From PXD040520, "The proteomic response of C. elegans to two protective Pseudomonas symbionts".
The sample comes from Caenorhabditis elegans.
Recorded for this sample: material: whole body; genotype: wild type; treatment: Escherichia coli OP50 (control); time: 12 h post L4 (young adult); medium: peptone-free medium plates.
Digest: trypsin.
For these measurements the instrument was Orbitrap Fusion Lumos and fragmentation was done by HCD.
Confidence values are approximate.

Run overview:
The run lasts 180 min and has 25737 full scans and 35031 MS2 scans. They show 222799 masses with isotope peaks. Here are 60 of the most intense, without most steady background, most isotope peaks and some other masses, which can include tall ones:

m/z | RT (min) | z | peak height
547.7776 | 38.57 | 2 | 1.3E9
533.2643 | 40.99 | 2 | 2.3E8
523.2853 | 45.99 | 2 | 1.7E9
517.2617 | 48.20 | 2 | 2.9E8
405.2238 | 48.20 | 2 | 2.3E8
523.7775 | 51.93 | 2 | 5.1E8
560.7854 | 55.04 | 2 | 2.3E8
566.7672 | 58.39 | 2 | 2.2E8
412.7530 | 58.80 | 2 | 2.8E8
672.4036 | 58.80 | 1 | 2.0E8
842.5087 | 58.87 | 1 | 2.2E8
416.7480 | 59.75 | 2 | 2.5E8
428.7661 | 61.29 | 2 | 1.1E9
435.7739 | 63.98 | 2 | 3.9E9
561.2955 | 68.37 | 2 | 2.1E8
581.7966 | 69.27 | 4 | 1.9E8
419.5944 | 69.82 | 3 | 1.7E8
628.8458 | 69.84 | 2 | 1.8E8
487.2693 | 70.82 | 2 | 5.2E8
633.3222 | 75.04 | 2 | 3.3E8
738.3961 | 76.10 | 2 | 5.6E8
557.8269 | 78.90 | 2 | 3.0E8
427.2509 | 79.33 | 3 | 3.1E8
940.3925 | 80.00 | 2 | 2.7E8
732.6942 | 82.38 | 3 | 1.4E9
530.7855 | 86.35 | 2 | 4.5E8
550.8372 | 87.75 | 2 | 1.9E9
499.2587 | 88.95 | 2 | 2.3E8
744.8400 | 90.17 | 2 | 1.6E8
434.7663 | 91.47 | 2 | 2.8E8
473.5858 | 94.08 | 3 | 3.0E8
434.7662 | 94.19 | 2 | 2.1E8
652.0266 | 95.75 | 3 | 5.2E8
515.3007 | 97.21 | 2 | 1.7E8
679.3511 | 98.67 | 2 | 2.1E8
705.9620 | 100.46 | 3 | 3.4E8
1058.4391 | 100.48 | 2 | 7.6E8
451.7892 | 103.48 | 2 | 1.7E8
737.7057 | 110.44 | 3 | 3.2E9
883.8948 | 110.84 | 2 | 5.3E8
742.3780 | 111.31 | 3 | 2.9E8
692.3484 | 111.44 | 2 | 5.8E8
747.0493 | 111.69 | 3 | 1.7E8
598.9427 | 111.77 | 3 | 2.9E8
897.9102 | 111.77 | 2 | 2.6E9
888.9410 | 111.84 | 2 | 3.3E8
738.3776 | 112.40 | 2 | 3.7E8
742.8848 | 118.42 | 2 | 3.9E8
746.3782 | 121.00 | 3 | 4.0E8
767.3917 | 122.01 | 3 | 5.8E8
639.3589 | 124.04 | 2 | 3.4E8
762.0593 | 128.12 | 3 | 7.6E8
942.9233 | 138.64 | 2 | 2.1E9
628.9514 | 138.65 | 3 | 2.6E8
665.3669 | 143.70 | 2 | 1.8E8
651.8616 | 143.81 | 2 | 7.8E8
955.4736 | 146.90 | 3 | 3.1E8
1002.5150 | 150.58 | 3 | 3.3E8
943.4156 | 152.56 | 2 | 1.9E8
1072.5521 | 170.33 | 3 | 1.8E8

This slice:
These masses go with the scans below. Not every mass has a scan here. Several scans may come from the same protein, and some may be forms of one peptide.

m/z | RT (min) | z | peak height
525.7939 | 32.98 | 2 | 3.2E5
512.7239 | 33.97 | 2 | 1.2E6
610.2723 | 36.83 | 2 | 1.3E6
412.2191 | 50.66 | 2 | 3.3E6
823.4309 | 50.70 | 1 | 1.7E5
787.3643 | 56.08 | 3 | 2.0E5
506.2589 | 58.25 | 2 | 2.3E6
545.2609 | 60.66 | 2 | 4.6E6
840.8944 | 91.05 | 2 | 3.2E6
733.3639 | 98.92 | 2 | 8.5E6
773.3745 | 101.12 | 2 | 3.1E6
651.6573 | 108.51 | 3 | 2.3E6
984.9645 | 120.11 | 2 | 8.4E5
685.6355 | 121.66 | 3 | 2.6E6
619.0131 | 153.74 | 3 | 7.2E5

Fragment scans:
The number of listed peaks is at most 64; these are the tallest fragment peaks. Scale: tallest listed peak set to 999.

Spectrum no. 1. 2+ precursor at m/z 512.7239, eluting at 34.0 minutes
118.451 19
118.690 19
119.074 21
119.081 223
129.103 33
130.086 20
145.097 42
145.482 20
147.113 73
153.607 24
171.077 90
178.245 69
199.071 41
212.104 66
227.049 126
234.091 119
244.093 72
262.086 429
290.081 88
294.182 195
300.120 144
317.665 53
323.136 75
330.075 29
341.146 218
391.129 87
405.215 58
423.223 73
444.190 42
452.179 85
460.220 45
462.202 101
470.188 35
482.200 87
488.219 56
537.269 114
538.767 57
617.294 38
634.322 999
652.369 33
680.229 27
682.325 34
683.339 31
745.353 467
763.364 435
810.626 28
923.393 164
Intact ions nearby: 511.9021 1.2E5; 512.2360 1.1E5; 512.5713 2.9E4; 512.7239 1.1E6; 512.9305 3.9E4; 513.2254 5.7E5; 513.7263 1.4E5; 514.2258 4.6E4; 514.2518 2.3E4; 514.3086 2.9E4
Proposed sequence: TC[Carbamidomethyl]EPNEFK, probability 99%
Protein: Basement membrane proteoglycan (unc-52, Q06561)
What each peak is:
634.322: y5+
745.353: y6-H2O+
763.364: y6+
262.086: b2+
341.146: int(EPN)
294.182: y2+
923.393: y7+
234.091: a2+
537.269: y4+
462.202: y7++
290.081: int(C[Carbamidomethyl]E)
391.129: b3+
323.136: int(EPN-H2O)
147.113: y1+
423.223: y3+
244.093: int(NE)
212.104: int(PN)
405.215: y3-H2O+
488.219: int(PNEF)
317.665: y5++
617.294: y5-NH3+
470.188: int(EPNE)
129.103: y1-H2O+
130.086: y1-NH3+

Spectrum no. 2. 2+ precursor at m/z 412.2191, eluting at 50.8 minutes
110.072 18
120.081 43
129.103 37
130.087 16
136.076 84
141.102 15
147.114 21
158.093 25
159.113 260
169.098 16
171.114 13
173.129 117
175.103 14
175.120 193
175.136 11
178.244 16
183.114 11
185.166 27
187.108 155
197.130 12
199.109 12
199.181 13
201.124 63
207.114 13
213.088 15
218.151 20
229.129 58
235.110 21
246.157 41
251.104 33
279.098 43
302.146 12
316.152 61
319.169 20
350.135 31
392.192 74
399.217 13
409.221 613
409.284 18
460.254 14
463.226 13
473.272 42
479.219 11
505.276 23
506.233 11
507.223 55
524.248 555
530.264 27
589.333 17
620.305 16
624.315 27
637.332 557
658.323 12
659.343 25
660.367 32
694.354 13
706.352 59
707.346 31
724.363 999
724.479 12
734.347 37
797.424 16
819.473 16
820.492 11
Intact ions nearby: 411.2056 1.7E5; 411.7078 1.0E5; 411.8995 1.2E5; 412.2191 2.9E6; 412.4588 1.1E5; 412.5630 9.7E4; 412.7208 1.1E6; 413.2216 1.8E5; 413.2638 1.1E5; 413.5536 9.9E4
Proposed sequence: VSIDYAR, probability 99%
Protein: Basement membrane proteoglycan (unc-52, Q06561)
What each peak is:
724.363: y6+
409.221: y3+
637.332: y5+
524.248: y4+
159.113: a2+
175.120: y1+
187.108: b2+
173.129: int(SI-CO)
136.076: imm. Y
392.192: y3-NH3+
201.124: int(SI)
316.152: int(SID)
706.352: y6-H2O+
229.129: y2-NH3+
507.223: y4-NH3+
279.098: int(DY)
246.157: y2+
251.104: int(DY-CO)
350.135: int(DYA)
158.093: y1-NH3+
235.110: int(YA)
319.169: y5++
169.098: b2-H2O+
620.305: y5-NH3+
207.114: int(YA-CO)
506.233: y4-H2O+
183.114: int(SI-H2O)

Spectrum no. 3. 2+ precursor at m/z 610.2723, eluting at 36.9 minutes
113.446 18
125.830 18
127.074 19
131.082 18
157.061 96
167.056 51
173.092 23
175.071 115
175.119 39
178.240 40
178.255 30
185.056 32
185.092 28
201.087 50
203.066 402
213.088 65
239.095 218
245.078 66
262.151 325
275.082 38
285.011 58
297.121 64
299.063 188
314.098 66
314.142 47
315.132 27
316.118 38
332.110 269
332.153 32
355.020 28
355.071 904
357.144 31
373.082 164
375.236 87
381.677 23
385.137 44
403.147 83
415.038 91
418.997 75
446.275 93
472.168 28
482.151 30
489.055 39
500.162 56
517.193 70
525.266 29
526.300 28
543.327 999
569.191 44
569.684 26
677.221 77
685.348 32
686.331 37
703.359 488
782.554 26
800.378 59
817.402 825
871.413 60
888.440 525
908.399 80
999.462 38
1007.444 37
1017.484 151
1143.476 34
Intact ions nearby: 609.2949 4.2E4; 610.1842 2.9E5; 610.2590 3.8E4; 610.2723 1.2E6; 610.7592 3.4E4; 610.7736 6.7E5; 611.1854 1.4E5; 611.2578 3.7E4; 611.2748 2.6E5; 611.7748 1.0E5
Proposed sequence: SDEANC[Carbamidomethyl]PAISR, probability 99%
Protein: Basement membrane proteoglycan (unc-52, Q06561)
What each peak is:
543.327: y5+
817.402: y7+
888.440: y8+
703.359: y6+
203.066: b2+
262.151: y2+
332.110: b3+
1017.484: y9+
175.071: a2+
446.275: y4+
375.236: y3+
403.147: b4+
677.221: b6+
517.193: b5+
314.098: b3-H2O+
245.078: int(DE)
297.121: int(EAN-H2O)
871.413: y8-NH3+
800.378: y7-NH3+
500.162: b5-NH3+
201.087: int(EA)
385.137: b4-H2O+
175.119: y1+
275.082: int(NC[Carbamidomethyl])
316.118: int(DEA)
999.462: y9-H2O+
686.331: y6-NH3+
185.056: b2-H2O+
685.348: y6-H2O+
526.300: y5-NH3+
315.132: int(EAN)
173.092: int(EA-CO)

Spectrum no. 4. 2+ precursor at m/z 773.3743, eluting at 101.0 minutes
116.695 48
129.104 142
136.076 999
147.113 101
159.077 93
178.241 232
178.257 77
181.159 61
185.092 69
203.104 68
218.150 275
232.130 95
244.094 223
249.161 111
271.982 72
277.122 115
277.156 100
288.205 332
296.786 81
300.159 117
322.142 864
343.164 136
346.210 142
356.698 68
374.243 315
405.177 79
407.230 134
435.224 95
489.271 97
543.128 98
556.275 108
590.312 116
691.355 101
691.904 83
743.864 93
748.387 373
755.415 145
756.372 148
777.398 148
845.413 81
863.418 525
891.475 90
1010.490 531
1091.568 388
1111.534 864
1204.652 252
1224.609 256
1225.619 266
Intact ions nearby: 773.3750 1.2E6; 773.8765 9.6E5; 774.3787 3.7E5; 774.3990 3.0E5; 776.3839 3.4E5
Proposed sequence: TGYLTFDGTTDGVAK, probability 99%
Protein: Basement membrane proteoglycan (unc-52, Q06561)
What each peak is:
136.076: imm. Y
322.142: b3+
1111.534: y11+
1010.490: y10+
863.418: y9+
748.387: y8+
374.243: y4+
218.150: y2+
1225.619: y12+ 13C
1224.609: y12+
129.104: y1-H2O+
343.164: int(DGVA)
407.230: a4+
590.312: y6+
249.161: int(YL-CO)
556.275: y11++
147.113: y1+
691.355: y7+
277.156: int(YL)
489.271: y5+
435.224: b4+
159.077: b2+
845.413: y9-H2O+
185.092: int(TT-H2O)
203.104: int(TT)

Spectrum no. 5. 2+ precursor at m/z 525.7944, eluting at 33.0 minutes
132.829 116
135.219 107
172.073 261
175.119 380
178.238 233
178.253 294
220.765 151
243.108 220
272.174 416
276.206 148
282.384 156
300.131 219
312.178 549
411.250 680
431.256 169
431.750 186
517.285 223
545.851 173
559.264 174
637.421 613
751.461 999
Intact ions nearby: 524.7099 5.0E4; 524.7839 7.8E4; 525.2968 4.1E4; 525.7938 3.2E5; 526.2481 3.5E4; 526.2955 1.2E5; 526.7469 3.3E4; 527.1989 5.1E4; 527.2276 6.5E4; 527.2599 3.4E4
Proposed sequence: GNQNILVHR, probability 99%
Protein: Basement membrane proteoglycan (unc-52, Q06561)
What each peak is:
751.461: y6+
411.250: y3+
637.421: y5+
312.178: y2+
175.119: y1+
172.073: b2+
517.285: precursor-NH3++
243.108: int(NQ)
300.131: b3+
431.750: y7-NH3++

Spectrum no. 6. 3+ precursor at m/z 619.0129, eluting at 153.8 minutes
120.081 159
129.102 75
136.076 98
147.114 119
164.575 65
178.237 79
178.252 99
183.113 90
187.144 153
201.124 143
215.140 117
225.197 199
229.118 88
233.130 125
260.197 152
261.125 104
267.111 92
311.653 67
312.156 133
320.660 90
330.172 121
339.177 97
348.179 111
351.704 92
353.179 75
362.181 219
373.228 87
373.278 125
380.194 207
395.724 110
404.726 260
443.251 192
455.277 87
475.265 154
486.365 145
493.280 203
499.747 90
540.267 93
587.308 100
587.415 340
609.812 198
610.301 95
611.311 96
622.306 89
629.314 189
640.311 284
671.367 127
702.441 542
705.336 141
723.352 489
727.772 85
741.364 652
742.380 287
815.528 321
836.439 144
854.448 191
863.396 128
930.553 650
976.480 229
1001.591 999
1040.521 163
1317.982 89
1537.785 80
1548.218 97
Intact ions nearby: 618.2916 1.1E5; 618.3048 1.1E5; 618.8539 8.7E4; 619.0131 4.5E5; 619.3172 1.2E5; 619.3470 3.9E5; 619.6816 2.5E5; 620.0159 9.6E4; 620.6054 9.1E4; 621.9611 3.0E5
Proposed sequence: EHLLM[Oxidation]TLADLDTLLIK, probability 99%
Protein: Basement membrane proteoglycan (unc-52, Q06561)
What each peak is:
1001.591: y9+
741.364: b6+
930.553: y8+
702.441: y6+
723.352: b6-H2O+
587.415: y5+
815.528: y7+
640.311: b5+
362.181: b3-H2O+
380.194: b3+
493.280: b4+
443.251: int(LDTL)
854.448: b7+
1040.521: b9+
475.265: b4-H2O+
187.144: y3++
260.197: y2+
486.365: y4+
836.439: b7-H2O+
201.124: int(DL-CO)
373.278: y3+
147.114: y1+
215.140: int(TL)
261.125: int(LM[Oxidation])
267.111: b2+
320.660: b5++
622.306: b5-H2O+
229.118: int(DL)
129.102: y1-H2O+
311.653: b5-H2O++

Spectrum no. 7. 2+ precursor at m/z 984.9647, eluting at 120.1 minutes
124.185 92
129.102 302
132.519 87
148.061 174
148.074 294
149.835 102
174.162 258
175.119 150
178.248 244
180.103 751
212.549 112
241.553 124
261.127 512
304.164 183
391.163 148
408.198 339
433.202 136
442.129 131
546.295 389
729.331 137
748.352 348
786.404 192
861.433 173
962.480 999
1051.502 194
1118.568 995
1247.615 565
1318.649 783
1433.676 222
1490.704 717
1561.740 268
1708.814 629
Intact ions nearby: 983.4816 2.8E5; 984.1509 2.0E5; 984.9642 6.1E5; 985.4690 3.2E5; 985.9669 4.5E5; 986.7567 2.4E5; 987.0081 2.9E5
Proposed sequence: LM[Oxidation]FAGDAEGVTISDIEER, probability 99%
Protein: Basement membrane proteoglycan (unc-52, Q06561)
What each peak is:
962.480: y8+
1118.568: y10+
1318.649: y12+
1490.704: y14+
1708.814: y16+
1247.615: y11+
261.127: b2+
546.295: y4+
748.352: y6+
408.198: b3+
1561.740: y15+
1433.676: y13+
304.164: y2+
861.433: y7+
175.119: y1+
391.163: int(FAGD)
433.202: y3+

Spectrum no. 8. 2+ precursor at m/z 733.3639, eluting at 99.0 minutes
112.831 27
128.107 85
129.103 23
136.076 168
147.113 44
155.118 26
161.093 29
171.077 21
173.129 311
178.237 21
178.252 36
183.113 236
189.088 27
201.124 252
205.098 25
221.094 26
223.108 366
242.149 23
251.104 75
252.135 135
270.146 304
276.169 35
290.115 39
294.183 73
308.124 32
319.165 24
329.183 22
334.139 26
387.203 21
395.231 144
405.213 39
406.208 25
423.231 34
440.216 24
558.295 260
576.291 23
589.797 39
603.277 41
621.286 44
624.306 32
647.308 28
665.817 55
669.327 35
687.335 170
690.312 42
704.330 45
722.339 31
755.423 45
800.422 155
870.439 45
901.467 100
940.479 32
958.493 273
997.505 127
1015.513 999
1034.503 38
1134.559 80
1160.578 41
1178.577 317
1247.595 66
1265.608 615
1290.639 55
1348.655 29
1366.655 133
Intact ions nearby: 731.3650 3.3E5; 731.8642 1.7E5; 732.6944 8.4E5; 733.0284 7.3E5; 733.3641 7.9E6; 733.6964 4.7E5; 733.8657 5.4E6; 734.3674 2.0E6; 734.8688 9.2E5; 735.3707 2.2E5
Proposed sequence: VTSYGGTLEYTFK, probability 99%
Protein: Basement membrane proteoglycan (unc-52, Q06561)
What each peak is:
1015.513: y9+
1265.608: y11+
223.108: int(SY-CO)
1178.577: y10+
173.129: a2+
270.146: b3-H2O+
958.493: y8+
558.295: y4+
201.124: b2+
183.113: b2-H2O+
687.335: y5+
136.076: imm. Y
800.422: y6+
395.231: y3+
1366.655: y12+
997.505: y9-H2O+
901.467: y7+
251.104: int(SY)
294.183: y2+
1247.595: y11-H2O+
147.113: y1+
589.797: y10++
290.115: int(SYG-H2O)
276.169: y2-H2O+
669.327: y5-H2O+
308.124: int(SYG)
624.306: y11-H2O++
940.479: y8-H2O+
161.093: int(TS-CO)
1348.655: y12-H2O+
189.088: int(TS)
221.094: int(YG)
129.103: y1-H2O+
329.183: int(GGTL)
171.077: int(TS-H2O)

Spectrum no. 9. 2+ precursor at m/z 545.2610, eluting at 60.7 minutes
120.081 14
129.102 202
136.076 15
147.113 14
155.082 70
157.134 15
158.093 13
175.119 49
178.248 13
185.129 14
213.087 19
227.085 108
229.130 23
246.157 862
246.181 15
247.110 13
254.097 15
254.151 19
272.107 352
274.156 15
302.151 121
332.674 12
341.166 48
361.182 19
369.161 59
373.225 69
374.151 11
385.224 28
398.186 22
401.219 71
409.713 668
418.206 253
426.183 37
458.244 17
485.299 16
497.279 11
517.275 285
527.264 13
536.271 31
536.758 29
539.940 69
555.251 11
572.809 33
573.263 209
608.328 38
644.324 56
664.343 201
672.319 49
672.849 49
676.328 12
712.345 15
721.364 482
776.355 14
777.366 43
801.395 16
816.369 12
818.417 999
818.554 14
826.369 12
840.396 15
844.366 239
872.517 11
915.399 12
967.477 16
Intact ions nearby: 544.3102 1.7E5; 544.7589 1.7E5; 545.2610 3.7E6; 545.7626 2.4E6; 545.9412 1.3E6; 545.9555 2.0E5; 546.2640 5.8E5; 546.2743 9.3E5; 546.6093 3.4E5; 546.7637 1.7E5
Proposed sequence: C[Pyro-carbamidomethyl]KPGFVGDAR, probability 75% / anything else, probability 25%
Protein: Basement membrane proteoglycan (unc-52, Q06561), if the peptide is right
What each peak is:
818.417: y8+
246.157: y2+
409.713: y8++
721.364: y7+
272.107: b2+
517.275: y5+
418.206: y4+
844.366: b8+
664.343: y6+
302.151: int(PGF)
401.219: int(PGFV)
155.082: int(PG)
369.161: b3+
644.324: a6+
672.319: b6+
175.119: y1+
341.166: a3+
426.183: b4+
229.130: y2-NH3+
398.186: a4+
361.182: y3+
458.244: int(PGFVG)
801.395: y8-NH3+
254.097: b2-H2O+
120.081: imm. F
158.093: y1-NH3+
915.399: b9+
332.674: y6++
816.369: a8+

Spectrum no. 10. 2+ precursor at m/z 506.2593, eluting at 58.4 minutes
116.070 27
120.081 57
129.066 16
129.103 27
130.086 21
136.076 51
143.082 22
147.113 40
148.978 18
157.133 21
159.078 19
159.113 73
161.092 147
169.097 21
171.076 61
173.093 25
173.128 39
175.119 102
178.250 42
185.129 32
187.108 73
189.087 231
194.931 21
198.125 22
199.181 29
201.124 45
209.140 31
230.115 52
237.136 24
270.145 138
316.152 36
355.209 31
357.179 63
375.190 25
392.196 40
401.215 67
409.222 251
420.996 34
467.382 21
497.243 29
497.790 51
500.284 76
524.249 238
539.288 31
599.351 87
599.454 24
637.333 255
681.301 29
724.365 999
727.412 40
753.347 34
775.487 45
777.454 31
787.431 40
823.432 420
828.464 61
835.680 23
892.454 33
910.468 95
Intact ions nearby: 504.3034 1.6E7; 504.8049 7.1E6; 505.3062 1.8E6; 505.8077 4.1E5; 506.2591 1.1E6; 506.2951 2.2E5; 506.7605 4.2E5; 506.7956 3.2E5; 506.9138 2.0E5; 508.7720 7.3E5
Relative to scan 2, this peptide measures about 188.08 Da heavier. Recurring here: scan 2's y1+, y3+, y4+, y5+ and y6+. Shifted by that mass: scan 2's b2+ to 375.190 (b4+ here).
Proposed sequence: TSVSIDYAR, probability 99%
Protein: Basement membrane proteoglycan (unc-52, Q06561)
What each peak is:
724.365: y6+
823.432: y7+
637.333: y5+
409.222: y3+
524.249: y4+
189.087: b2+
161.092: a2+
270.145: b3-H2O+
175.119: y1+
910.468: y8+
187.108: int(SV)
159.113: int(SV-CO)
357.179: b4-H2O+
171.076: b2-H2O+
136.076: imm. Y
201.124: int(SI)
392.196: y3-NH3+
173.128: int(SI-CO)
316.152: int(SID)
892.454: y8-H2O+
375.190: b4+
169.097: int(SV-H2O)

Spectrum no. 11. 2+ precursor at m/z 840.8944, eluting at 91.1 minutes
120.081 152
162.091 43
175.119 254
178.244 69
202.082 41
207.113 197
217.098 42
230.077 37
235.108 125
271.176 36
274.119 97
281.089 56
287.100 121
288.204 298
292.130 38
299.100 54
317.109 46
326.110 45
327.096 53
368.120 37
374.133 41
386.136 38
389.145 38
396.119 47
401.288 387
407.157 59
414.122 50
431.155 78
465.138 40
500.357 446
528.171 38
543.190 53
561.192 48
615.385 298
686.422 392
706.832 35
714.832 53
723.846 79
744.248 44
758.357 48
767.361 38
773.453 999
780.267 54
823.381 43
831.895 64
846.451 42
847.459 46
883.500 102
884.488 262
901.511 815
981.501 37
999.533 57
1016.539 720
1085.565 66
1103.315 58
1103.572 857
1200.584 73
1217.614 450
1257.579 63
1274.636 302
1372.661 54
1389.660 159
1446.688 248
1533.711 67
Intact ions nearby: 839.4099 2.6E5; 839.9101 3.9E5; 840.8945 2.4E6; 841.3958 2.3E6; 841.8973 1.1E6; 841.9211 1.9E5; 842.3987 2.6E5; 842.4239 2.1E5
Proposed sequence: FSGN[Deamidated]GNSDQSADVILR, probability 99%
Protein: Basement membrane proteoglycan (unc-52, Q06561)
What each peak is:
773.453: y7+
1103.572: y10+
901.511: y8+
1016.539: y9+
1217.614: y11+
500.357: y4+
686.422: y6+
401.288: y3+
1274.636: y12+
288.204: y2+
615.385: y5+
884.488: y8-NH3+
175.119: y1+
1446.688: y14+
207.113: a2+
1389.660: y13+
120.081: imm. F
235.108: b2+
287.100: int(N[Deamidated]GN)
883.500: y8-H2O+
274.119: b3-H2O+
723.846: y14++
1200.584: y11-NH3+
1533.711: y15+
1085.565: y10-H2O+
831.895: precursor-H2O++
407.157: b4+
299.100: int(NSD-H2O)
561.192: b6-NH3+
758.357: y15-H2O++
317.109: int(NSD)
217.098: b2-H2O+
374.133: int(N[Deamidated]GNS)
202.082: int(NS)
767.361: y15++
389.145: b4-H2O+
292.130: b3+
230.077: int(GN[Deamidated]G)
271.176: y2-NH3+

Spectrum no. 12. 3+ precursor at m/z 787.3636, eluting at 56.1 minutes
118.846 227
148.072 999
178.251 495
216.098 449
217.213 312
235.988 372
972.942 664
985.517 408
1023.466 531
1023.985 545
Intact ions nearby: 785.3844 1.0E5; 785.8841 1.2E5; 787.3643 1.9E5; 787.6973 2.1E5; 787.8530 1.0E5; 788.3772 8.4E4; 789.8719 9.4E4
Proposed sequence: SQVTGPNC[Carbamidomethyl]DQC[Carbamidomethyl]KPGAFHLSEK, probability 60% / anything else, probability 40%
Protein: Basement membrane proteoglycan (unc-52, Q06561), if the peptide is right
What each peak is:
972.942: y17++
1023.466: y18++
216.098: b2+
985.517: y9+

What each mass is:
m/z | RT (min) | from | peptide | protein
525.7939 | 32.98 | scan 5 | GNQNILVHR | unc-52
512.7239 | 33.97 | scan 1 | TC[Carbamidomethyl]EPNEFK | unc-52
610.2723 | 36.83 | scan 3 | SDEANC[Carbamidomethyl]PAISR | unc-52
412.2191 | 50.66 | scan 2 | VSIDYAR | unc-52
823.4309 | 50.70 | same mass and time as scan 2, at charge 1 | VSIDYAR | unc-52
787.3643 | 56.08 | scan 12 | SQVTGPNC[Carbamidomethyl]DQC[Carbamidomethyl]KPGAFHLSEK (uncertain) | unc-52, if the peptide is right
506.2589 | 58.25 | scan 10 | TSVSIDYAR | unc-52
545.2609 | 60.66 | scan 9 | C[Pyro-carbamidomethyl]KPGFVGDAR (uncertain) | unc-52, if the peptide is right
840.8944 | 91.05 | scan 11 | FSGN[Deamidated]GNSDQSADVILR | unc-52
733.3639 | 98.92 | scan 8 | VTSYGGTLEYTFK | unc-52
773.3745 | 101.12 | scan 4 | TGYLTFDGTTDGVAK | unc-52
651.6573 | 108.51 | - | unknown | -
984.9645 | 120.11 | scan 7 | LM[Oxidation]FAGDAEGVTISDIEER | unc-52
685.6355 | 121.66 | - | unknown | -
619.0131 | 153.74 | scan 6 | EHLLM[Oxidation]TLADLDTLLIK | unc-52

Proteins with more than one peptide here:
- Scans 1, 2, 3, 4, 5, 6, 7, 8, 10 and 11: 10 peptides of Basement membrane proteoglycan (unc-52, Q06561). These scans cover residues 178-196, 453-470, 483-497, 539-547, 738-746, 802-830 and 872-887 of its 3375 residues. Scans 9 and 12 may belong here too.